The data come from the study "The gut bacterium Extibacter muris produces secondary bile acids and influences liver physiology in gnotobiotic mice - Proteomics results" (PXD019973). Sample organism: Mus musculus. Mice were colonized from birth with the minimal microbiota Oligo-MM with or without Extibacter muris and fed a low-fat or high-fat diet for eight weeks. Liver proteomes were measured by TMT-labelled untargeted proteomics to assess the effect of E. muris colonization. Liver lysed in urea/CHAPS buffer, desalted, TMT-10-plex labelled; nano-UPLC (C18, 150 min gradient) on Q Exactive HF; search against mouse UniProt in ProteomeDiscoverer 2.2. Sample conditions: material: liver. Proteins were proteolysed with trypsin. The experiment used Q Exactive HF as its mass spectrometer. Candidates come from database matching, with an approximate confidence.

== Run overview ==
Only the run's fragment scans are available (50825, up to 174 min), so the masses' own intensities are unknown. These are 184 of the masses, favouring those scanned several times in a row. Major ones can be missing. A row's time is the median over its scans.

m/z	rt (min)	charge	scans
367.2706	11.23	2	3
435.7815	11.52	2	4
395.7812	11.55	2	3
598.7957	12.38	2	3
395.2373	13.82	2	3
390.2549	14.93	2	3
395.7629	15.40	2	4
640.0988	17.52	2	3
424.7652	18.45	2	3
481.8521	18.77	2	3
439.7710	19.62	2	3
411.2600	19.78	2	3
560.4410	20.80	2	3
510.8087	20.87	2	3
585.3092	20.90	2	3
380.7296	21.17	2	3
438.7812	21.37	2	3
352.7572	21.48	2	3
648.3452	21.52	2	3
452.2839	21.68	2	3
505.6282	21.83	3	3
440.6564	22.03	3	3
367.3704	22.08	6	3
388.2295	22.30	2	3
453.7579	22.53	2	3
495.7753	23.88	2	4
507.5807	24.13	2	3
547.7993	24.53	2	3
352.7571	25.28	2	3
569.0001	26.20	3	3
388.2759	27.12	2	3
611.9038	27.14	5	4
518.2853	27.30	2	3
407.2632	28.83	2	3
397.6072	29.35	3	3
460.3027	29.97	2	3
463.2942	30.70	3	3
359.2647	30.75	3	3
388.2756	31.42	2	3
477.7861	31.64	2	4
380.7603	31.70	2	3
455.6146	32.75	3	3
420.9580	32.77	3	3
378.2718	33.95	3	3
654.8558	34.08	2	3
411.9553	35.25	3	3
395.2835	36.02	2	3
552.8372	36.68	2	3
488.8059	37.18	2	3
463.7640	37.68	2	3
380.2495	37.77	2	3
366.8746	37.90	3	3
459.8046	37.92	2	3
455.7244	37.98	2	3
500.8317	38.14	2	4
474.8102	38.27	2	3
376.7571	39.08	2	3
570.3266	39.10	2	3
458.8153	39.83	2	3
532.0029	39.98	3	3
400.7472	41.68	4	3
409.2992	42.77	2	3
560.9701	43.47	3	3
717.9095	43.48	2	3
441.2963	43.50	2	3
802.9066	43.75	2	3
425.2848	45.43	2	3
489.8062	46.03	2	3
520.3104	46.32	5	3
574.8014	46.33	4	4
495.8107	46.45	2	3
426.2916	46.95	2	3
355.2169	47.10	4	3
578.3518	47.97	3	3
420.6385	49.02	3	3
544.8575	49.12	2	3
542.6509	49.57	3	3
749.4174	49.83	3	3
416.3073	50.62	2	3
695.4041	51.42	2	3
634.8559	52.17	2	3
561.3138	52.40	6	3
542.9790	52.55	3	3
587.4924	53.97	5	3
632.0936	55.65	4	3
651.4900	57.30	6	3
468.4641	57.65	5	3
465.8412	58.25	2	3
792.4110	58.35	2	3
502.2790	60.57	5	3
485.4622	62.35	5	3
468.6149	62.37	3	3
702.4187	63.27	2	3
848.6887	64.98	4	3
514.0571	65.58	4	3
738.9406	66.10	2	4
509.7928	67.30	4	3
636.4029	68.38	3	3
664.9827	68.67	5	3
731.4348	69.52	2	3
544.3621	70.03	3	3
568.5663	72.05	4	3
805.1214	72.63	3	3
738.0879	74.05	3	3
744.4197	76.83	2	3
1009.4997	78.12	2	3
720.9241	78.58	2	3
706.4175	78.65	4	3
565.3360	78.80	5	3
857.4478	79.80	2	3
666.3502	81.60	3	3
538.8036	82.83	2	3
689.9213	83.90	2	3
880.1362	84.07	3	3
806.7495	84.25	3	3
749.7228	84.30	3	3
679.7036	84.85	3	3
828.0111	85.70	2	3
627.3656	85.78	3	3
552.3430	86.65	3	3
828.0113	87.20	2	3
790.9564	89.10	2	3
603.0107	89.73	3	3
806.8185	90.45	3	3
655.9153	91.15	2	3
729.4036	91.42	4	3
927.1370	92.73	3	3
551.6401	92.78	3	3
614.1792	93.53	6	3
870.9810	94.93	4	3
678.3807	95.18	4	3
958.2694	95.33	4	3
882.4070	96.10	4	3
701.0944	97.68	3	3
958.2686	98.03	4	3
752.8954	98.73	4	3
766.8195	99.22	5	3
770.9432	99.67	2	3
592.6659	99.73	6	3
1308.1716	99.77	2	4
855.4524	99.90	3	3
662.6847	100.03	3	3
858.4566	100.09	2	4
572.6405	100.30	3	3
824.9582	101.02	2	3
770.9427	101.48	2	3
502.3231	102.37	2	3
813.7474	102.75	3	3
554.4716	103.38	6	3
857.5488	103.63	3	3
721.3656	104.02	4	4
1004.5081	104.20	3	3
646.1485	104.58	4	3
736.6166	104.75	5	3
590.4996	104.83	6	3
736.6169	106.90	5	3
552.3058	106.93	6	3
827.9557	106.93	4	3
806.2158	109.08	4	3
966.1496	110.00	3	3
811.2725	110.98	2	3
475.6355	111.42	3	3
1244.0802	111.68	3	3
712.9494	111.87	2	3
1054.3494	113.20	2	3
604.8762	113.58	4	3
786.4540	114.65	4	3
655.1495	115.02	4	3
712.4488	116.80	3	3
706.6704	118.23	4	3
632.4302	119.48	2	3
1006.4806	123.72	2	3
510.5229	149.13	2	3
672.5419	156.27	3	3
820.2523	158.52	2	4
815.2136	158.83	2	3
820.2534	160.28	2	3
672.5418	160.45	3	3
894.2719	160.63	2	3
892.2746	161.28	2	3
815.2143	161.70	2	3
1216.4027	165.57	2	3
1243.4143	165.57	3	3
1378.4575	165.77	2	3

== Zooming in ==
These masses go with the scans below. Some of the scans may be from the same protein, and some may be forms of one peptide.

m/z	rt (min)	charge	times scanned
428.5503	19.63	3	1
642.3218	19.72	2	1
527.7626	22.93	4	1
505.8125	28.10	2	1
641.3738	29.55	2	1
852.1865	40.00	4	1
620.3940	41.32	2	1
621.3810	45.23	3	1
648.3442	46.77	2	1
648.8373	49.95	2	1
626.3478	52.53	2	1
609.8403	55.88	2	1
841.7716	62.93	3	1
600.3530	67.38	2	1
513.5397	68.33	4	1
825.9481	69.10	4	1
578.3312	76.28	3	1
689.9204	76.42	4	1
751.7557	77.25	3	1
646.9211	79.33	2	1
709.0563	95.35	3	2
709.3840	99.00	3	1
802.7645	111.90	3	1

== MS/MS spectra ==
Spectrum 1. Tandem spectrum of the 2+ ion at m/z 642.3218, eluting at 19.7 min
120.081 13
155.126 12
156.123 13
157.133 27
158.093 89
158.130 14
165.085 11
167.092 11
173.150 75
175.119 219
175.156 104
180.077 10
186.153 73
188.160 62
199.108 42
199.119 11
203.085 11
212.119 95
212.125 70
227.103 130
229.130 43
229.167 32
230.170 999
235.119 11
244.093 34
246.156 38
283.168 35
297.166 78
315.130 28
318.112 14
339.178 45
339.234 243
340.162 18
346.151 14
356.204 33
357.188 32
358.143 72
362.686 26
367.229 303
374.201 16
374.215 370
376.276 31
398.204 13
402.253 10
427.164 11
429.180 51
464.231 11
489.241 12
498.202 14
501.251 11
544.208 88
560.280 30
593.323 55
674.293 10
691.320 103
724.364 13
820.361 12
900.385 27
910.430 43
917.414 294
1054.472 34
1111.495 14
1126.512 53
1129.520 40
Best candidate: [+229.1629]-HPEMADQAR (prob. 99%)
Source protein: Cytochrome P450 2D26 (Cyp2d26, Q8CIM7) (or a close relative)
Identified fragments:
| m/z | ion |
|---|---|
| 158.093 | y1-NH3 |
| 175.119 | y1 |
| 199.108 | int PE-CO |
| 203.085 | int MA |
| 227.103 | int PE |
| 229.130 | y2-NH3 |
| 230.170 | intact tag |
| 244.093 | int DQ |
| 246.156 | y2 |
| 315.130 | int ADQ |
| 318.112 | int MAD |
| 339.234 | a1 |
| 356.204 | y3-H2O |
| 357.188 | y3-NH3 |
| 358.143 | int PEM |
| 362.686 | b4++ |
| 367.229 | b1 |
| 374.215 | y3 |
| 398.204 | b5++ |
| 429.180 | int PEMA |
| 489.241 | y4 |
| 544.208 | int PEMAD |
| 560.280 | y5 |
| 593.323 | b3 |
| 674.293 | y6-NH3 |
| 691.320 | y6 |
| 724.364 | b4 |
| 820.361 | y7 |
| 900.385 | y8-NH3 |
| 910.430 | b6 |
| 917.414 | y8 |

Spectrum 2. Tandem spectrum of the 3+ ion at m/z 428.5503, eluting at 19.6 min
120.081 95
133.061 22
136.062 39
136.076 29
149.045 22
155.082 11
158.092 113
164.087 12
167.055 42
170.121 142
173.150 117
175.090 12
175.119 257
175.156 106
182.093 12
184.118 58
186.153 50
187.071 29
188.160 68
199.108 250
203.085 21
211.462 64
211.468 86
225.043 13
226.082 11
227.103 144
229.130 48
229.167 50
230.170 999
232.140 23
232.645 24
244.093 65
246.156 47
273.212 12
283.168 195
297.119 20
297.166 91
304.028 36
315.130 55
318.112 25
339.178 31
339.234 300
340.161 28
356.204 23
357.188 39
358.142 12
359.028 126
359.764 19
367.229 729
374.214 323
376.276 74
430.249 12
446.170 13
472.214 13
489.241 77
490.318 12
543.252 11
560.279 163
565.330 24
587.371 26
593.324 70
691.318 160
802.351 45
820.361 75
Same neutral mass as scan 1, at another charge and at about the same time. Shared peaks include scan 1's b3, y1, y2, y3, y4, y5, y6 and y7.
Best candidate: [+229.1629]-HPEMADQAR (prob. 99%)
Source protein: Cytochrome P450 2D26 (Cyp2d26, Q8CIM7) (or a close relative)
Identified fragments:
| m/z | ion |
|---|---|
| 158.092 | y1-NH3 |
| 175.090 | int MA-CO |
| 175.119 | y1 |
| 184.118 | b1++ |
| 187.071 | int AD |
| 199.108 | int PE-CO |
| 203.085 | int MA |
| 227.103 | int PE |
| 229.130 | y2-NH3 |
| 230.170 | intact tag |
| 232.645 | b2++ |
| 244.093 | int DQ |
| 246.156 | y2 |
| 297.166 | b3++ |
| 315.130 | int ADQ |
| 318.112 | int MAD |
| 339.234 | a1 |
| 356.204 | y3-H2O |
| 357.188 | y3-NH3 |
| 358.142 | int PEM |
| 367.229 | b1 |
| 374.214 | y3 |
| 446.170 | int MADQ |
| 472.214 | y4-NH3 |
| 489.241 | y4 |
| 543.252 | y5-NH3 |
| 560.279 | y5 |
| 565.330 | a3 |
| 593.324 | b3 |
| 691.318 | y6 |
| 802.351 | y7-H2O |
| 820.361 | y7 |

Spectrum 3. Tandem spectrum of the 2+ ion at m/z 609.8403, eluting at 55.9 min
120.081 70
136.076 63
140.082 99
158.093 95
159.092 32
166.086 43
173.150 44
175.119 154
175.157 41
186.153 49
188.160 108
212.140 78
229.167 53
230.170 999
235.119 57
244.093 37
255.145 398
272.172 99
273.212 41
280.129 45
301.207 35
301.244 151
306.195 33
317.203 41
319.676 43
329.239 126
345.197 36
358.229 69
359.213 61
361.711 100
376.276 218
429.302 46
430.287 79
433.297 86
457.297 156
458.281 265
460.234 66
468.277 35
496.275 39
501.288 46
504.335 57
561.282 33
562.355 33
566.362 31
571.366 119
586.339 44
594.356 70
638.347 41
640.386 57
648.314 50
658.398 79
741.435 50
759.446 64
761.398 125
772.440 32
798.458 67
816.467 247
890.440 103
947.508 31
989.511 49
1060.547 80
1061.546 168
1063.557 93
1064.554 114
Best candidate: [+229.1629]-VELSTGMPR (prob. 99%)
Source protein: Serine/arginine-rich splicing factor 7 (Srsf7, Q8BL97)
Identified fragments:
| m/z | ion |
|---|---|
| 158.093 | y1-NH3 |
| 175.119 | y1 |
| 230.170 | intact tag |
| 255.145 | y2-NH3 |
| 272.172 | y2 |
| 301.244 | a1 |
| 329.239 | b1 |
| 430.287 | a2 |
| 458.281 | b2 |
| 460.234 | y4 |
| 561.282 | y5 |
| 571.366 | b3 |
| 640.386 | b4-H2O |
| 648.314 | y6 |
| 658.398 | b4 |
| 741.435 | b5-H2O |
| 759.446 | b5 |
| 761.398 | y7 |
| 798.458 | b6-H2O |
| 816.467 | b6 |
| 890.440 | y8 |
| 947.508 | b7 |

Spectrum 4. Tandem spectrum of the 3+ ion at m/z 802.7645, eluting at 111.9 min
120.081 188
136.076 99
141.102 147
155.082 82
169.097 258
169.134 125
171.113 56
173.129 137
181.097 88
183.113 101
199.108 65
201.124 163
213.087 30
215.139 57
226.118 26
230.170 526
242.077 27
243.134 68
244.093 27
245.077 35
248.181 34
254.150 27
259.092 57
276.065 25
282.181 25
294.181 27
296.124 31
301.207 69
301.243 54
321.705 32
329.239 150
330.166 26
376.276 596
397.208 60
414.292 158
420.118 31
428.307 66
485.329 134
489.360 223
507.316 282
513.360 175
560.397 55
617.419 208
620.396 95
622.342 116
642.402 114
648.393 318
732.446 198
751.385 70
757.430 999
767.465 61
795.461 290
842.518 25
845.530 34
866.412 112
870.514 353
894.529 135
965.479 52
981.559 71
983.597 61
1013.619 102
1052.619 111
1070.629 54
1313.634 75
Best candidate: [+229.1629]-ALVEDIISLEEVDEDMK[+229.1629] (prob. 99%)
Source protein: Ribosome-recycling factor, mitochondrial (Mrrf, Q9D6S7)
Identified fragments:
| m/z | ion |
|---|---|
| 173.129 | int IS-CO |
| 183.113 | int IS-H2O |
| 201.124 | int IS |
| 215.139 | int LE-CO |
| 230.170 | intact tag |
| 243.134 | int LE |
| 245.077 | int ED |
| 259.092 | int EE |
| 301.207 | b1 |
| 330.166 | int SLE |
| 376.276 | y1 |
| 414.292 | b2 |
| 507.316 | y2 |
| 513.360 | b3 |
| 622.342 | y3 |
| 642.402 | b4 |
| 751.385 | y4 |
| 757.430 | b5 |
| 842.518 | a6 |
| 866.412 | y5 |
| 870.514 | b6 |
| 965.479 | y6 |
| 983.597 | b7 |
| 1052.619 | b8-H2O |
| 1070.629 | b8 |

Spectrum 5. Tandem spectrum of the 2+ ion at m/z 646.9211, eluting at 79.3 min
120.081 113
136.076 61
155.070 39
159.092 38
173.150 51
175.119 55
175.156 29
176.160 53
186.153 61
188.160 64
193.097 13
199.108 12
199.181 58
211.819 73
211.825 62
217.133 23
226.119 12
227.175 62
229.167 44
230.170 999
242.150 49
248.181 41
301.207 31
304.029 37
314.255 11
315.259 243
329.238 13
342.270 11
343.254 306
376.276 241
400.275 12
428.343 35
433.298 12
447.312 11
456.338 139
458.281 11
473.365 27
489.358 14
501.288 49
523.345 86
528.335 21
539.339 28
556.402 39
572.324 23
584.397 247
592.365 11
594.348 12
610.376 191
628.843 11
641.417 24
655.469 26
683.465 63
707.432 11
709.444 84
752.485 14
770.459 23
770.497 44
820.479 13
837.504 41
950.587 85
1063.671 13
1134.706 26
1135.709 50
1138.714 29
Best candidate: [+229.1629]-ILQVSFK[+229.1629] (prob. 99%)
Source protein: ELAV-like protein 1 (Elavl1, P70372)
Identified fragments:
| m/z | ion |
|---|---|
| 120.081 | Imm-F |
| 230.170 | intact tag |
| 242.150 | int LQ |
| 315.259 | a1 |
| 343.254 | b1 |
| 376.276 | y1 |
| 428.343 | a2 |
| 456.338 | b2 |
| 523.345 | y2 |
| 556.402 | a3 |
| 584.397 | b3 |
| 592.365 | y3-H2O |
| 610.376 | y3 |
| 655.469 | a4 |
| 683.465 | b4 |
| 709.444 | y4 |
| 752.485 | b5-H2O |
| 770.497 | b5 |
| 820.479 | y5-NH3 |
| 837.504 | y5 |
| 950.587 | y6 |

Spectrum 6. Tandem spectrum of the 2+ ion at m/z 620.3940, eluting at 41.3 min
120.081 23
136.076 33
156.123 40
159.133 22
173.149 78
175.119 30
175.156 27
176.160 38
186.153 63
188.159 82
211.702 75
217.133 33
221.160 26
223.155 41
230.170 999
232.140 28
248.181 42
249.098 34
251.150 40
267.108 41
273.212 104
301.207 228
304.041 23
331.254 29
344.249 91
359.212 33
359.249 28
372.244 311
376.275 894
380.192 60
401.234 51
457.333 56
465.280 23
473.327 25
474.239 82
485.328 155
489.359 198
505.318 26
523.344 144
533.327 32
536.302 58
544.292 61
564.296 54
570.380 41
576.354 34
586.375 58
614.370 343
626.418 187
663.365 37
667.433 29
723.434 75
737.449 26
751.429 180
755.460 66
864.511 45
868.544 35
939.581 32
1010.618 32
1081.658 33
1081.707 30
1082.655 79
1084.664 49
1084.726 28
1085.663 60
Best candidate: [+229.1629]-AAIEHIK[+229.1629] (prob. 99%)
Source protein: Apolipoprotein C-I (Apoc1, P34928)
Identified fragments:
| m/z | ion |
|---|---|
| 223.155 | int HI-CO |
| 230.170 | intact tag |
| 249.098 | int EH-H2O |
| 251.150 | int HI |
| 267.108 | int EH |
| 273.212 | a1 |
| 301.207 | b1 |
| 344.249 | a2 |
| 359.249 | y1-NH3 |
| 372.244 | b2 |
| 376.275 | y1 |
| 380.192 | int IEH |
| 457.333 | a3 |
| 485.328 | b3 |
| 489.359 | y2 |
| 586.375 | a4 |
| 614.370 | b4 |
| 626.418 | y3 |
| 723.434 | a5 |
| 737.449 | y4-H2O |
| 751.429 | b5 |
| 755.460 | y4 |
| 864.511 | b6 |
| 868.544 | y5 |
| 939.581 | y6 |

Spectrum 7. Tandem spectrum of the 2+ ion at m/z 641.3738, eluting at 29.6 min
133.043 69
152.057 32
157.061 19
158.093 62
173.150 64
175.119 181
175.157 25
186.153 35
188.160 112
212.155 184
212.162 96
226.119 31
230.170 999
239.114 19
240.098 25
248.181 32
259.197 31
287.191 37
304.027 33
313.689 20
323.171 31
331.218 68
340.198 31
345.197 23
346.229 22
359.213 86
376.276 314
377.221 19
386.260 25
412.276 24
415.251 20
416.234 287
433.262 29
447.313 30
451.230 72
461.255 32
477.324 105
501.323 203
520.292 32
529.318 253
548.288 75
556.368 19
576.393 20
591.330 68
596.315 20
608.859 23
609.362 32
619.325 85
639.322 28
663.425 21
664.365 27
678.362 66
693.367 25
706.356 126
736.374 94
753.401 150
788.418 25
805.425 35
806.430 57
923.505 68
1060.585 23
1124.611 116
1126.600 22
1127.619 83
Best candidate: [+229.1629]-GSSSASVTK[+229.1629] (prob. 99%)
Source protein: Desmoglein-2 (Dsg2, O55111)
Identified fragments:
| m/z | ion |
|---|---|
| 230.170 | intact tag |
| 259.197 | a1 |
| 287.191 | b1 |
| 346.229 | a2 |
| 376.276 | y1 |
| 433.262 | a3 |
| 461.255 | b3 |
| 477.324 | y2 |
| 520.292 | a4 |
| 548.288 | b4 |
| 576.393 | y3 |
| 591.330 | a5 |
| 619.325 | b5 |
| 663.425 | y4 |
| 678.362 | a6 |
| 706.356 | b6 |
| 805.425 | b7 |

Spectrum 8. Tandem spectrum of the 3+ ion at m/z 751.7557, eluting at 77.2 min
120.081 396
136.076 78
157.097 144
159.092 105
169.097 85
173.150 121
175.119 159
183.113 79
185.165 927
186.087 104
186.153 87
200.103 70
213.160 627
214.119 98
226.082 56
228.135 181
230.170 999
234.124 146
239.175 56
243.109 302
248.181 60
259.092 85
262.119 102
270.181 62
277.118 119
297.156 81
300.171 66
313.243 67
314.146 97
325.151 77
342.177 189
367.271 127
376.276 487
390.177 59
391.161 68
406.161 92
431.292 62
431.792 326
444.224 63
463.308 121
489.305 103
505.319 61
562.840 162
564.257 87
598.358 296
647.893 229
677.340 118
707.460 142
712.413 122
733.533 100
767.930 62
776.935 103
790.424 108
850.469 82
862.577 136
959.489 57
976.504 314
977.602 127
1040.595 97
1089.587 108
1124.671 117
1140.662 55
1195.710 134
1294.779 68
Best candidate: VLVGANFEEVAFDEK[+229.1629]K[+229.1629] (prob. 99%)
Source protein: Protein disulfide-isomerase (P4hb, P09103)
Identified fragments:
| m/z | ion |
|---|---|
| 120.081 | Imm-F |
| 157.097 | int VG |
| 185.165 | a2 |
| 186.087 | int AN |
| 213.160 | b2 |
| 228.135 | int VGA |
| 230.170 | intact tag |
| 234.124 | int NF-CO |
| 243.109 | int GAN |
| 259.092 | int EE |
| 262.119 | int NF |
| 270.181 | int LVG |
| 277.118 | int FE |
| 342.177 | int VGAN |
| 367.271 | y2++ |
| 376.276 | y1 |
| 390.177 | int GANF |
| 391.161 | int NFE |
| 406.161 | int FEE |
| 431.792 | y3++ |
| 489.305 | y4++ |
| 562.840 | y5++ |
| 598.358 | y6++ |
| 647.893 | y7++ |
| 712.413 | y8++ |
| 733.533 | y2 |
| 767.930 | y9-H2O++ |
| 776.935 | y9++ |
| 850.469 | y10++ |
| 862.577 | y3 |
| 959.489 | b9 |
| 977.602 | y4 |
| 1124.671 | y5 |
| 1195.710 | y6 |
| 1294.779 | y7 |

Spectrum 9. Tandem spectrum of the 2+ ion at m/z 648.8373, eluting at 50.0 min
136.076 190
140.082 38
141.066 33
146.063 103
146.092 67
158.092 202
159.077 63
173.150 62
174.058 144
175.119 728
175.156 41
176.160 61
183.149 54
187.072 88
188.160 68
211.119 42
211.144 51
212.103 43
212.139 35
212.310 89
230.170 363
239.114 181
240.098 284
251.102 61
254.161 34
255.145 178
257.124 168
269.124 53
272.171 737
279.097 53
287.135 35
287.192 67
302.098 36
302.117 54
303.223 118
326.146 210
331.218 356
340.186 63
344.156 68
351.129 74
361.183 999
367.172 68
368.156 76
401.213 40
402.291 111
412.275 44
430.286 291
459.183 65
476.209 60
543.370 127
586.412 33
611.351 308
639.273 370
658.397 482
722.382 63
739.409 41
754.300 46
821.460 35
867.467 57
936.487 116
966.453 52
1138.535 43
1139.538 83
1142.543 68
Best candidate: [+229.1629]-TVIDYN[+0.9840]GER (prob. 99%)
Source protein: Protein disulfide-isomerase (P4hb, P09103)
Identified fragments:
| m/z | ion |
|---|---|
| 136.076 | Imm-Y |
| 158.092 | y1-NH3 |
| 159.077 | int GE-CO |
| 175.119 | y1 |
| 187.072 | int GE |
| 230.170 | intact tag |
| 251.102 | int DY-CO |
| 279.097 | int DY |
| 287.135 | y2-NH3 |
| 302.098 | int N[+0.9840]GE |
| 303.223 | a1 |
| 331.218 | b1 |
| 344.156 | y3-NH3 |
| 361.183 | y3 |
| 402.291 | a2 |
| 412.275 | b2-H2O |
| 430.286 | b2 |
| 459.183 | y4-NH3 |
| 476.209 | y4 |
| 543.370 | b3 |
| 639.273 | y5 |
| 658.397 | b4 |
| 754.300 | y6 |
| 821.460 | b5 |
| 936.487 | b6 |
| 966.453 | y8 |

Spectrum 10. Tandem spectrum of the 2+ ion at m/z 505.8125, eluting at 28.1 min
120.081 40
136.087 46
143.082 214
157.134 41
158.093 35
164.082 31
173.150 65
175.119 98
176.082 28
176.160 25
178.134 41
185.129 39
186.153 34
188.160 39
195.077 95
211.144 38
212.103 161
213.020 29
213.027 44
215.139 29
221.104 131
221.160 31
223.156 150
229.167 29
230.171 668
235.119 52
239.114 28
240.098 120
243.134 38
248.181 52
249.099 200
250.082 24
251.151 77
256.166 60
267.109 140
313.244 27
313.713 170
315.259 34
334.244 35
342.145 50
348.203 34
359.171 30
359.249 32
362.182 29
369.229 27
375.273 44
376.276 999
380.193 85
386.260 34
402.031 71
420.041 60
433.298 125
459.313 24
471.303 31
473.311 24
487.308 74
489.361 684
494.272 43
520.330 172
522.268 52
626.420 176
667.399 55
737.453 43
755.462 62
Relative to scan 6, the neutral mass is about 229.16 Da lighter. Shared peaks include that scan's y1, y2, y3 and y4. Shifted by that mass: scan 6's b2 to 143.082, b3 to 256.166, b5 to 522.268.
Best candidate: AAIEHIK[+229.1629] (prob. 98%)
Source protein: Apolipoprotein C-I (Apoc1, P34928)
Identified fragments:
| m/z | ion |
|---|---|
| 143.082 | b2 |
| 230.171 | intact tag |
| 256.166 | b3 |
| 359.249 | y1-NH3 |
| 362.182 | int IEH-H2O |
| 369.229 | y4-H2O++ |
| 376.276 | y1 |
| 380.193 | int IEH |
| 489.361 | y2 |
| 494.272 | a5 |
| 522.268 | b5 |
| 626.420 | y3 |
| 737.453 | y4-H2O |
| 755.462 | y4 |

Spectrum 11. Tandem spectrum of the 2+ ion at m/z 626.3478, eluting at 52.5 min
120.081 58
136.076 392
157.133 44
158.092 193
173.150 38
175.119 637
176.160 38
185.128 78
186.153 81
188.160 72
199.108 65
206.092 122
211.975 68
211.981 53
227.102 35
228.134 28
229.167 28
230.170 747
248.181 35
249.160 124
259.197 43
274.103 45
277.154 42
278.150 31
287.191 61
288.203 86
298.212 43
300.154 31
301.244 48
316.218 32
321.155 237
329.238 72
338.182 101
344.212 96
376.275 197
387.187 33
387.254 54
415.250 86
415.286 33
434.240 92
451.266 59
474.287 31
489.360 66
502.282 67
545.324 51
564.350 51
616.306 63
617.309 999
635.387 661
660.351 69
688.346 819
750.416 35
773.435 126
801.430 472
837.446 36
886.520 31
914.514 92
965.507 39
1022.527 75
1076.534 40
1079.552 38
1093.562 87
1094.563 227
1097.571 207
Best candidate: [+229.1629]-GGASDALLYR (prob. 99%)
Source protein: Cytochrome c oxidase subunit 7A2, mitochondrial (Cox7a2, P48771)
Identified fragments:
| m/z | ion |
|---|---|
| 136.076 | Imm-Y |
| 157.133 | int AL-CO |
| 158.092 | y1-NH3 |
| 175.119 | y1 |
| 185.128 | int AL |
| 230.170 | intact tag |
| 249.160 | int LY-CO |
| 259.197 | a1 |
| 274.103 | int ASD |
| 277.154 | int LY |
| 287.191 | b1 |
| 298.212 | int ALL |
| 300.154 | int DAL |
| 316.218 | a2 |
| 321.155 | y2-NH3 |
| 338.182 | y2 |
| 344.212 | b2 |
| 387.187 | int SDAL |
| 387.254 | a3 |
| 415.250 | b3 |
| 434.240 | y3-NH3 |
| 451.266 | y3 |
| 474.287 | a4 |
| 502.282 | b4 |
| 564.350 | y4 |
| 617.309 | b5 |
| 635.387 | y5 |
| 660.351 | a6 |
| 688.346 | b6 |
| 750.416 | y6 |
| 773.435 | a7 |
| 801.430 | b7 |
| 837.446 | y7 |
| 886.520 | a8 |
| 914.514 | b8 |
| 965.507 | y9 |

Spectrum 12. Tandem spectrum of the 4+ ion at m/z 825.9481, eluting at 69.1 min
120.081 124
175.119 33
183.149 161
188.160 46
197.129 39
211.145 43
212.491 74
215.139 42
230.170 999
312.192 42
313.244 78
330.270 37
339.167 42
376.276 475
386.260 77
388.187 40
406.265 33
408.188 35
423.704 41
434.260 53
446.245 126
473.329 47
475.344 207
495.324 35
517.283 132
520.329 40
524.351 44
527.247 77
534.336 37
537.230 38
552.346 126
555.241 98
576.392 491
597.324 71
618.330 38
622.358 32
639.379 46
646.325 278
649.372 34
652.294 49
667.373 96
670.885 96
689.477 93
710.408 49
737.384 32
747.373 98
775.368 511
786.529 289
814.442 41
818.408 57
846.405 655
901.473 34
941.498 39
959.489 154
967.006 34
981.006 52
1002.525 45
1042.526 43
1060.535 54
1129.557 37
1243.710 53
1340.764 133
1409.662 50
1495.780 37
Best candidate: [+229.1629]-SEAEEAITSFN[+0.9840]GHK[+229.1629]PPGSSEPITVK[+229.1629] (prob. 95%)
Source protein: ELAV-like protein 1 (Elavl1, P70372)
Identified fragments:
| m/z | ion |
|---|---|
| 120.081 | Imm-F |
| 183.149 | int PI-CO |
| 197.129 | int IT-H2O |
| 211.145 | int PI |
| 215.139 | int IT |
| 230.170 | intact tag |
| 312.192 | int PIT |
| 339.167 | int PPGS |
| 376.276 | y1 |
| 446.245 | b2 |
| 475.344 | y2 |
| 495.324 | int HK[+229.1629] |
| 517.283 | b3 |
| 552.346 | int GHK[+229.1629] |
| 555.241 | int PPGSSE |
| 576.392 | y3 |
| 618.330 | a4 |
| 622.358 | y10++ |
| 646.325 | b4 |
| 667.373 | int N[+0.9840]GHK[+229.1629] |
| 670.885 | y11++ |
| 689.477 | y4 |
| 747.373 | a5 |
| 775.368 | b5 |
| 786.529 | y5 |
| 818.408 | a6 |
| 846.405 | b6 |
| 959.489 | b7 |
| 981.006 | b14++ |
| 1042.526 | b8-H2O |
| 1060.535 | b8 |
| 1129.557 | b9-H2O |
| 1243.710 | y10 |
| 1340.764 | y11 |
| 1409.662 | b11 |

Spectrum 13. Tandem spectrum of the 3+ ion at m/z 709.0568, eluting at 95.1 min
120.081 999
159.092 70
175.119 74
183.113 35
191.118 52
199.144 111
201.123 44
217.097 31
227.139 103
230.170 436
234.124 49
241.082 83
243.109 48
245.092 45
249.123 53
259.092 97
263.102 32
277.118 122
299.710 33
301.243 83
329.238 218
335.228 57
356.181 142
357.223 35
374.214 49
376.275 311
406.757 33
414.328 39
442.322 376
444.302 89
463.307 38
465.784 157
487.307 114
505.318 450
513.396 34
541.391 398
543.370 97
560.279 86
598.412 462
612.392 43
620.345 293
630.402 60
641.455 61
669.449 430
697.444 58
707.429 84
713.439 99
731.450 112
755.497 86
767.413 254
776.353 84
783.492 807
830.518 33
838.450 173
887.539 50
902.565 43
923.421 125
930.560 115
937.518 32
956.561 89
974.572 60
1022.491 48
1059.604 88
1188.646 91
Best candidate: [+229.1629]-VLVGANFEEVAFDEK[+229.1629] (prob. 99%)
Source protein: Protein disulfide-isomerase (P4hb, P09103)
Identified fragments:
| m/z | ion |
|---|---|
| 120.081 | Imm-F |
| 230.170 | intact tag |
| 241.082 | int EE-H2O |
| 243.109 | int GAN |
| 249.123 | int FE-CO |
| 259.092 | int EE |
| 263.102 | int FD |
| 277.118 | int FE |
| 301.243 | a1 |
| 329.238 | b1 |
| 376.275 | y1 |
| 414.328 | a2 |
| 442.322 | b2 |
| 487.307 | y2-H2O |
| 505.318 | y2 |
| 513.396 | a3 |
| 541.391 | b3 |
| 598.412 | b4 |
| 620.345 | y3 |
| 641.455 | a5 |
| 669.449 | b5 |
| 755.497 | a6 |
| 767.413 | y4 |
| 783.492 | b6 |
| 838.450 | y5 |
| 902.565 | a7 |
| 930.560 | b7 |
| 937.518 | y6 |
| 1059.604 | b8 |
| 1188.646 | b9 |
Probable second peptide in the scan: [+229.1629]-TLVSTVGSMVFSEGEAQR [z=3] - y1 175.119, y3 374.214, b2 444.302, b3 543.370, y5 560.279, b4 630.402, b5 731.450, y7 776.353, b6 830.518, b7 887.539, y8 923.421, b8 974.572, y9 1022.491

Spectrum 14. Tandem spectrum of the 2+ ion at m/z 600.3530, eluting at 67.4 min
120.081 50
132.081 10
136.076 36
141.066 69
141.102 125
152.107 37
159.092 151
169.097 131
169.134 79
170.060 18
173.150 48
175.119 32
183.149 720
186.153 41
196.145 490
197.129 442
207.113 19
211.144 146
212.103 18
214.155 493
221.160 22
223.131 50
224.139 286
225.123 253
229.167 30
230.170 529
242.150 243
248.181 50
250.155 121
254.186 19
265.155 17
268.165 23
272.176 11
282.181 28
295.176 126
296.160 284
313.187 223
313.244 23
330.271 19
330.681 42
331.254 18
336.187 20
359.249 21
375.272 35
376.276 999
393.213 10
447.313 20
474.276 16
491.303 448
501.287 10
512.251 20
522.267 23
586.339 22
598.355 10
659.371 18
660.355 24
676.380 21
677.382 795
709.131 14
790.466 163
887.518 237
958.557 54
Best candidate: QLAPIWDK[+229.1629] (prob. 99%)
Source protein: Protein disulfide-isomerase (P4hb, P09103)
Identified fragments:
| m/z | ion |
|---|---|
| 141.102 | int AP-CO |
| 159.092 | Imm-W |
| 169.097 | int AP |
| 183.149 | int PI-CO |
| 211.144 | int PI |
| 214.155 | a2 |
| 224.139 | b2-H2O |
| 225.123 | b2-NH3 |
| 230.170 | intact tag |
| 242.150 | b2 |
| 282.181 | int LAP |
| 295.176 | b3-H2O |
| 296.160 | b3-NH3 |
| 313.187 | b3 |
| 359.249 | y1-NH3 |
| 376.276 | y1 |
| 393.213 | b4-NH3 |
| 474.276 | y2-NH3 |
| 491.303 | y2 |
| 512.251 | int PIWD |
| 659.371 | y3-H2O |
| 660.355 | y3-NH3 |
| 677.382 | y3 |
| 790.466 | y4 |
| 887.518 | y5 |
| 958.557 | y6 |

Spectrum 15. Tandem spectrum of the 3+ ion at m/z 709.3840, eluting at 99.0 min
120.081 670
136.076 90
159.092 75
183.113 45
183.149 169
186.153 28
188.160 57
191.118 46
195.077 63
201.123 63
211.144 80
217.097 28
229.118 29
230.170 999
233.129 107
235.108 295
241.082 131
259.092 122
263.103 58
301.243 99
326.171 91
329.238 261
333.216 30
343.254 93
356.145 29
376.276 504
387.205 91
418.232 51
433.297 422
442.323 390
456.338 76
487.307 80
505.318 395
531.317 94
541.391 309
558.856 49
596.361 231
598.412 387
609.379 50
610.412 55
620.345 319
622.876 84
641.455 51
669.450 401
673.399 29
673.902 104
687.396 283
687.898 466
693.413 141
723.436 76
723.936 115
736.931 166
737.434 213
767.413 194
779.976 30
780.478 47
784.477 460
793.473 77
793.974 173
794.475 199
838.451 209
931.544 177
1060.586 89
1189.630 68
Relative to scan 13, this peptide measures about 0.98 Da heavier. Recurring here: scan 13's b3, b4, b5, y1, y2, y3, y4 and y5. Moved by the same mass: that scan's b6 to 784.477, b7 to 931.544, b8 to 1060.586, b9 to 1189.630.
Best candidate: [+229.1629]-VLVGAN[+0.9840]FEEVAFDEK[+229.1629] (prob. 99%)
Source protein: Protein disulfide-isomerase (P4hb, P09103)
Identified fragments:
| m/z | ion |
|---|---|
| 120.081 | Imm-F |
| 201.123 | int EV-CO |
| 229.118 | int EV |
| 230.170 | intact tag |
| 235.108 | int N[+0.9840]F-CO |
| 241.082 | int EE-H2O |
| 259.092 | int EE |
| 263.103 | int N[+0.9840]F |
| 301.243 | a1 |
| 329.238 | b1 |
| 376.276 | y1 |
| 442.323 | b2 |
| 487.307 | y2-H2O |
| 505.318 | y2 |
| 541.391 | b3 |
| 598.412 | b4 |
| 620.345 | y3 |
| 641.455 | a5 |
| 669.450 | b5 |
| 767.413 | y4 |
| 784.477 | b6 |
| 838.451 | y5 |
| 931.544 | b7 |
| 1060.586 | b8 |
| 1189.630 | b9 |

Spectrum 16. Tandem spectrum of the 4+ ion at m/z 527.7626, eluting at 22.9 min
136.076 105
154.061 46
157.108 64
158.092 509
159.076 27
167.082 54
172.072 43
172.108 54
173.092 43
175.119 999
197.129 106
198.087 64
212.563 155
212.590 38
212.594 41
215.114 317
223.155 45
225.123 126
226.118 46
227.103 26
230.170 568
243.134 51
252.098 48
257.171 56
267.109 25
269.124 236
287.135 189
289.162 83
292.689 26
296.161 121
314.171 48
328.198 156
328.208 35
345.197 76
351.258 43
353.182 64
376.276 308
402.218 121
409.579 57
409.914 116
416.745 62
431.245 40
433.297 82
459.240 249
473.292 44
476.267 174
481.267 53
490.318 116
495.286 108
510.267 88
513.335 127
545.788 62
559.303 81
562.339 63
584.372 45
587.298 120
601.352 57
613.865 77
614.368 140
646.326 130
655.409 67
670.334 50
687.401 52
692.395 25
Best candidate: [+229.1629]-DGGQTESNEEGK[+229.1629]ENR (prob. 99%)
Source protein: Ubiquitin-associated protein 2-like (Ubap2l, Q80X50)
Identified fragments:
| m/z | ion |
|---|---|
| 157.108 | y1-H2O |
| 158.092 | y1-NH3 |
| 175.119 | y1 |
| 230.170 | intact tag |
| 269.124 | int GQT-H2O |
| 287.135 | int GQT |
| 289.162 | y2 |
| 345.197 | b1 |
| 402.218 | b2 |
| 416.745 | y5++ |
| 431.245 | a3 |
| 459.240 | b3 |
| 481.267 | y6++ |
| 545.788 | y7++ |
| 559.303 | a4 |
| 587.298 | b4 |
| 601.352 | int K[+229.1629]EN |
| 646.326 | y9++ |
| 670.334 | b5-H2O |

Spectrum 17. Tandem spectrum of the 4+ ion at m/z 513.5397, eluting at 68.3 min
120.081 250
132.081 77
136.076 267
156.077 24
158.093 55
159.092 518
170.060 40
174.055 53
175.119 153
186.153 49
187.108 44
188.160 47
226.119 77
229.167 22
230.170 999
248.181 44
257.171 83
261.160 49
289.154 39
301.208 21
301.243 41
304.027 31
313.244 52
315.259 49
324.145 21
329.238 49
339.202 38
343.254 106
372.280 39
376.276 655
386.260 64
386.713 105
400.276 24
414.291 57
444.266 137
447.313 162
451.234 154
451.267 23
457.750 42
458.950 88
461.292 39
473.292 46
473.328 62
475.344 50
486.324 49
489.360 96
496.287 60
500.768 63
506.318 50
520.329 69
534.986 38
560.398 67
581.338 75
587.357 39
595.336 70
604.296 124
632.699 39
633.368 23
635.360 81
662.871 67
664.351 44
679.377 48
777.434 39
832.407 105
Best candidate: [+229.1629]-VN[+0.9840]C[+57.0215]LDK[+229.1629]YWHK[+229.1629] (prob. 99%)
Source protein: LIM and SH3 domain protein 1 (Lasp1, Q61792) (or a close relative)
Identified fragments:
| m/z | ion |
|---|---|
| 136.076 | Imm-Y |
| 159.092 | Imm-W |
| 230.170 | intact tag |
| 257.171 | y2++ |
| 301.243 | a1 |
| 329.238 | b1 |
| 376.276 | y1 |
| 444.266 | b2 |
| 595.336 | b6++ |
| 604.296 | b3 |
| 832.407 | b5 |

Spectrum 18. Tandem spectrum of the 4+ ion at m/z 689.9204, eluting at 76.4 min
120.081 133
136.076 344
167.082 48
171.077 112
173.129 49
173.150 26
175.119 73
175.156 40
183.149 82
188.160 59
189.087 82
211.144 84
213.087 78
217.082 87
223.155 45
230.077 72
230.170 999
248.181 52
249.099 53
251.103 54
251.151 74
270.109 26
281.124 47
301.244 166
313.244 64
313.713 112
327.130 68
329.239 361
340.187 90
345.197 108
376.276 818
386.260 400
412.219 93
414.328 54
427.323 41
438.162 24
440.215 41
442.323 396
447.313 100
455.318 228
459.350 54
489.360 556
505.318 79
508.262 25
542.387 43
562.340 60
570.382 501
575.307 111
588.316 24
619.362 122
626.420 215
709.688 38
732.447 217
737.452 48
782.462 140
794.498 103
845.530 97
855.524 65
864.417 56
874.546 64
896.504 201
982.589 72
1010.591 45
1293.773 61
Best candidate: [+229.1629]-VIQPN[+0.9840]GGIPK[+229.1629]PLEVTQHLK[+229.1629] (prob. 98%)
Source protein: Desmoglein-2 (Dsg2, O55111)
Identified fragments:
| m/z | ion |
|---|---|
| 183.149 | int IP-CO |
| 211.144 | int IP |
| 213.087 | int PN[+0.9840] |
| 223.155 | int HL-CO |
| 230.077 | int N[+0.9840]GG |
| 230.170 | intact tag |
| 251.151 | int HL |
| 270.109 | int PN[+0.9840]G |
| 301.244 | a1 |
| 313.713 | y3++ |
| 327.130 | int PN[+0.9840]GG |
| 329.239 | b1 |
| 340.187 | int PLE |
| 376.276 | y1 |
| 414.328 | a2 |
| 427.323 | int PK[+229.1629]-CO |
| 440.215 | int PN[+0.9840]GGI |
| 442.323 | b2 |
| 455.318 | int PK[+229.1629] |
| 489.360 | y2 |
| 542.387 | a3 |
| 570.382 | b3 |
| 626.420 | y3 |
| 732.447 | b10++ |
| 737.452 | y4-NH3 |
| 782.462 | b5 |
| 794.498 | int PK[+229.1629]PLE |
| 855.524 | y5 |
| 874.546 | y11++ |
| 896.504 | b7 |
| 1293.773 | y9 |

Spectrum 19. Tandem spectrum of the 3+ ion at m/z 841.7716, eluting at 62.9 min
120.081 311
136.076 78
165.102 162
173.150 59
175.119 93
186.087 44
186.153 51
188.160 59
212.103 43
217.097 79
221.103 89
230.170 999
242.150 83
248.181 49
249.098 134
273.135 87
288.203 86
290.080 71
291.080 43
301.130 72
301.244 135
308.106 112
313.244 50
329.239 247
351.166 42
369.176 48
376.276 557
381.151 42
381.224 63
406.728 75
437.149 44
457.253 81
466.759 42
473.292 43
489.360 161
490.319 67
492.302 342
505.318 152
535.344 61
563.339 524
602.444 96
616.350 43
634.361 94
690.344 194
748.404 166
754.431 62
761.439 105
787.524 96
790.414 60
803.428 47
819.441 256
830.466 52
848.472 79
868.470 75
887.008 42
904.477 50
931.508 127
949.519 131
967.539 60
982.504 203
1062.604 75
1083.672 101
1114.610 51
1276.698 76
Best candidate: [+229.1629]-VYAPTSTLVDQHYANEEK[+229.1629] (prob. 90%)
Source protein: Desmoglein-2 (Dsg2, O55111)
Identified fragments:
| m/z | ion |
|---|---|
| 136.076 | Imm-Y |
| 186.087 | int AN |
| 230.170 | intact tag |
| 273.135 | int HY-CO |
| 301.130 | int HY |
| 301.244 | a1 |
| 329.239 | b1 |
| 376.276 | y1 |
| 381.151 | int DQH |
| 492.302 | b2 |
| 505.318 | y2 |
| 535.344 | a3 |
| 563.339 | b3 |
| 616.350 | y3-H2O |
| 634.361 | y3 |
| 748.404 | y4 |
| 761.439 | b5 |
| 819.441 | y5 |
| 830.466 | b6-H2O |
| 848.472 | b6 |
| 931.508 | b7-H2O |
| 949.519 | b7 |
| 982.504 | y6 |
| 1062.604 | b8 |
| 1276.698 | b10 |

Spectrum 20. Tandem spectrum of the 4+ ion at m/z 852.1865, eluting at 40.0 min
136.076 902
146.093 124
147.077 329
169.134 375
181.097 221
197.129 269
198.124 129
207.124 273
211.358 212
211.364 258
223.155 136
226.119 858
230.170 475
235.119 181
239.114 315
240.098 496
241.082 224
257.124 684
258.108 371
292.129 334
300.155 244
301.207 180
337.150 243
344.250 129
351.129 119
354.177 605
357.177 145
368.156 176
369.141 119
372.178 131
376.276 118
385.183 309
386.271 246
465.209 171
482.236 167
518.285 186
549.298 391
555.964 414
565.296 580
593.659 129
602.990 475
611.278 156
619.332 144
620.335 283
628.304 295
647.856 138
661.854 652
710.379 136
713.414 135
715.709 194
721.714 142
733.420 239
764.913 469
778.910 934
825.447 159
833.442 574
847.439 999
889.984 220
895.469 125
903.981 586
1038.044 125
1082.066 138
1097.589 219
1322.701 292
Best candidate: [+229.1629]-RPTEQQQPQPHHIPTSAPVYQQPQQQQ (prob. 90%)
Source protein: LIM and SH3 domain protein 1 (Lasp1, Q61792)
Identified fragments:
| m/z | ion |
|---|---|
| 136.076 | Imm-Y |
| 147.077 | y1 |
| 169.134 | int PV-CO |
| 197.129 | int PV |
| 198.124 | int QP-CO |
| 207.124 | int PH-CO |
| 226.119 | int QP |
| 230.170 | intact tag |
| 235.119 | int PH |
| 257.124 | y2-H2O |
| 258.108 | y2-NH3 |
| 292.129 | int YQ |
| 354.177 | int QQP |
| 357.177 | int PTSA |
| 372.178 | int PHH |
| 385.183 | y3-H2O |
| 386.271 | b1 |
| 482.236 | int QQQP |
| 549.298 | b7++ |
| 565.296 | b12+++ |
| 602.990 | b13+++ |
| 611.278 | y5-NH3 |
| 628.304 | y5 |
| 661.854 | b9++ |
| 710.379 | b10++ |
| 713.414 | b4 |
| 721.714 | b17+++ |
| 778.910 | b11++ |
| 847.439 | b12++ |
| 895.469 | b13-NH3++ |
| 903.981 | b13++ |
| 1038.044 | b16-NH3++ |
| 1082.066 | b17++ |
| 1097.589 | b7 |
| 1322.701 | b9 |

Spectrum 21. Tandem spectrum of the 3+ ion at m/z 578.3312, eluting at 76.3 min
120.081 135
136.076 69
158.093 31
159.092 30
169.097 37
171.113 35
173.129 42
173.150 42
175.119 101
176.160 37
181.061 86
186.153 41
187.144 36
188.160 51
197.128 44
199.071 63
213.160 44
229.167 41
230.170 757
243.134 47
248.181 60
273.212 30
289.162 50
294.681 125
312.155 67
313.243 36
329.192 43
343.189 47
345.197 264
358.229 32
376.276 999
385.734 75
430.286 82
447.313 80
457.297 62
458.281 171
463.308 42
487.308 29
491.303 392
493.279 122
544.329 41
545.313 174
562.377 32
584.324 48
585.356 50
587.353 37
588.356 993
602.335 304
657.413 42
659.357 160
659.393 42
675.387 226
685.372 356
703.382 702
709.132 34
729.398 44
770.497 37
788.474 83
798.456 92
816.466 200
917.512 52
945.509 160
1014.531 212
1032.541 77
Best candidate: [+229.1629]-DLSGTLESIPDK[+229.1629] (prob. 99%)
Source protein: Apolipoprotein C-I (Apoc1, P34928)
Identified fragments:
| m/z | ion |
|---|---|
| 230.170 | intact tag |
| 243.134 | int LE |
| 294.681 | y3++ |
| 345.197 | b1 |
| 376.276 | y1 |
| 385.734 | y5-H2O++ |
| 430.286 | a2 |
| 458.281 | b2 |
| 491.303 | y2 |
| 545.313 | b3 |
| 584.324 | b4-H2O |
| 588.356 | y3 |
| 602.335 | b4 |
| 675.387 | a5 |
| 685.372 | b5-H2O |
| 703.382 | b5 |
| 788.474 | y5 |
| 798.456 | b6-H2O |
| 816.466 | b6 |
| 917.512 | y6 |
| 945.509 | b7 |
| 1014.531 | b8-H2O |
| 1032.541 | b8 |

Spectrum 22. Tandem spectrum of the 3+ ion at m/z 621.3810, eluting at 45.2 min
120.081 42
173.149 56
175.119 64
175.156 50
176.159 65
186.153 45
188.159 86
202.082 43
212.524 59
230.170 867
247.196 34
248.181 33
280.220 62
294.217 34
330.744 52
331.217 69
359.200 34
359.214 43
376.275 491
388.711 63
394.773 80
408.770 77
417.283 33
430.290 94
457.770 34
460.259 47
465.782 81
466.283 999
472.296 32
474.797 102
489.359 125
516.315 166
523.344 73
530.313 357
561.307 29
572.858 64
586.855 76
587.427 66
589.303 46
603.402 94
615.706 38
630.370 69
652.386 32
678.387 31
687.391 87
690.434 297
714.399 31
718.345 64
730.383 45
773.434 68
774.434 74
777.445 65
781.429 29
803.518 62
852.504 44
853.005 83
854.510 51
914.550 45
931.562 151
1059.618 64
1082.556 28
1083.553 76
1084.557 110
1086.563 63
Best candidate: [+229.1629]-K[+229.1629]TQDQISNIK[+229.1629] (prob. 99%)
Source protein: LIM and SH3 domain protein 1 (Lasp1, Q61792)
Identified fragments:
| m/z | ion |
|---|---|
| 202.082 | int SN |
| 230.170 | intact tag |
| 294.217 | b1++ |
| 376.275 | y1 |
| 408.770 | b3++ |
| 457.770 | b4-NH3++ |
| 466.283 | b4++ |
| 489.359 | y2 |
| 530.313 | b5++ |
| 586.855 | b6++ |
| 587.427 | b1 |
| 603.402 | y3 |
| 615.706 | prec-NH3+++ |
| 630.370 | b7++ |
| 678.387 | b8-H2O++ |
| 687.391 | b8++ |
| 690.434 | y4 |
| 803.518 | y5 |
| 931.562 | b4 |
| 1059.618 | b5 |

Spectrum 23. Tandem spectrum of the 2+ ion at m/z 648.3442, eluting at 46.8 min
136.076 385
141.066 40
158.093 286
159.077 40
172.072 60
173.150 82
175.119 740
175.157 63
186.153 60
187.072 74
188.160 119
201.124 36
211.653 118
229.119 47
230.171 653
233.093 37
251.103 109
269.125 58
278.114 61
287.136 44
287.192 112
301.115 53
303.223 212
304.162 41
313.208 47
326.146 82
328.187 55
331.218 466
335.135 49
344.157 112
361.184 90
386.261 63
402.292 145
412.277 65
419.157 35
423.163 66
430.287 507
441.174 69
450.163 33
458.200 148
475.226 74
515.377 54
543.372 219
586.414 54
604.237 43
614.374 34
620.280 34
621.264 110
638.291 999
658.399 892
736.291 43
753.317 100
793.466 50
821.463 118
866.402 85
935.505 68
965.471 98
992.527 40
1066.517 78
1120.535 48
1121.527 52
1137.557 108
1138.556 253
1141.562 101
Compared with scan 9, the neutral mass is about 0.99 Da lighter. Shared peaks include scan 9's b1, b2, b3, b4, b5, y1 and y3. Shifted by that mass: that scan's b6 to 935.505, y4 to 475.226, y5 to 638.291, y6 to 753.317, y8 to 965.471.
Best candidate: [+229.1629]-TVIDYNGER (prob. 99%)
Source protein: Protein disulfide-isomerase (P4hb, P09103)
Identified fragments:
| m/z | ion |
|---|---|
| 136.076 | Imm-Y |
| 158.093 | y1-NH3 |
| 159.077 | int GE-CO |
| 172.072 | int NG |
| 175.119 | y1 |
| 187.072 | int GE |
| 201.124 | int ID-CO |
| 229.119 | int ID |
| 230.171 | intact tag |
| 278.114 | int YN |
| 287.136 | y2-NH3 |
| 301.115 | int NGE |
| 303.223 | a1 |
| 304.162 | y2 |
| 328.187 | int VID |
| 331.218 | b1 |
| 335.135 | int YNG |
| 344.157 | y3-NH3 |
| 361.184 | y3 |
| 402.292 | a2 |
| 412.277 | b2-H2O |
| 430.287 | b2 |
| 450.163 | int DYNG |
| 458.200 | y4-NH3 |
| 475.226 | y4 |
| 515.377 | a3 |
| 543.372 | b3 |
| 620.280 | y5-H2O |
| 621.264 | y5-NH3 |
| 638.291 | y5 |
| 658.399 | b4 |
| 736.291 | y6-NH3 |
| 753.317 | y6 |
| 793.466 | a5 |
| 821.463 | b5 |
| 866.402 | y7 |
| 935.505 | b6 |
| 965.471 | y8 |
| 992.527 | b7 |

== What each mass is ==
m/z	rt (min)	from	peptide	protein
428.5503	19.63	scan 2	[+229.1629]-HPEMADQAR	Cyp2d26 (or a close relative)
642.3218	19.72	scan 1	[+229.1629]-HPEMADQAR	Cyp2d26 (or a close relative)
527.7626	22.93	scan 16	[+229.1629]-DGGQTESNEEGK[+229.1629]ENR	Ubap2l
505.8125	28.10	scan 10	AAIEHIK[+229.1629]	Apoc1
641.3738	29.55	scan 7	[+229.1629]-GSSSASVTK[+229.1629]	Dsg2
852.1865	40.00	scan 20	[+229.1629]-RPTEQQQPQPHHIPTSAPVYQQPQQQQ	Lasp1
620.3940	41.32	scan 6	[+229.1629]-AAIEHIK[+229.1629]	Apoc1
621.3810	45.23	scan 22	[+229.1629]-K[+229.1629]TQDQISNIK[+229.1629]	Lasp1
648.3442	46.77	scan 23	[+229.1629]-TVIDYNGER	P4hb
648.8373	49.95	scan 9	[+229.1629]-TVIDYN[+0.9840]GER	P4hb
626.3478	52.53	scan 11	[+229.1629]-GGASDALLYR	Cox7a2
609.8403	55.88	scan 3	[+229.1629]-VELSTGMPR	Srsf7
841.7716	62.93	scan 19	[+229.1629]-VYAPTSTLVDQHYANEEK[+229.1629]	Dsg2
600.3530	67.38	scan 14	QLAPIWDK[+229.1629]	P4hb
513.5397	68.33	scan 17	[+229.1629]-VN[+0.9840]C[+57.0215]LDK[+229.1629]YWHK[+229.1629]	Lasp1 (or a close relative)
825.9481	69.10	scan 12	[+229.1629]-SEAEEAITSFN[+0.9840]GHK[+229.1629]PPGSSEPITVK[+229.1629]	Elavl1
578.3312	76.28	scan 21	[+229.1629]-DLSGTLESIPDK[+229.1629]	Apoc1
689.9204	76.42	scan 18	[+229.1629]-VIQPN[+0.9840]GGIPK[+229.1629]PLEVTQHLK[+229.1629]	Dsg2
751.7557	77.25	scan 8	VLVGANFEEVAFDEK[+229.1629]K[+229.1629]	P4hb
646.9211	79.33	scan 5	[+229.1629]-ILQVSFK[+229.1629]	Elavl1
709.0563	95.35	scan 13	[+229.1629]-VLVGANFEEVAFDEK[+229.1629]	P4hb
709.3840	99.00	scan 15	[+229.1629]-VLVGAN[+0.9840]FEEVAFDEK[+229.1629]	P4hb
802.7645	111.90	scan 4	[+229.1629]-ALVEDIISLEEVDEDMK[+229.1629]	Mrrf

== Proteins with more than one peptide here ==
- Scans 5 and 12: 2 peptides of ELAV-like protein 1 (Elavl1, P70372). These scans cover residues 158-182 and 314-320 of its 326 residues.
- Scans 6, 10 and 21: 2 peptides of Apolipoprotein C-I (Apoc1, P34928). These scans cover residues 29-40 and 54-60 of its 88 residues.
- Scans 7, 18 and 19: 3 peptides of Desmoglein-2 (Dsg2, O55111). These scans cover residues 704-712, 970-987 and 994-1012 of its 1122 residues.
- Scans 8, 9, 13, 14, 15 and 23: 4 peptides of Protein disulfide-isomerase (P4hb, P09103). These scans cover residues 373-388, 404-411 and 455-463 of its 509 residues.
- Scans 17, 20 and 22: 3 peptides of LIM and SH3 domain protein 1 (Lasp1, Q61792). These scans cover residues 18-27, 112-121 and 154-180 of its 263 residues. 1 of the peptides could also come from a close relative.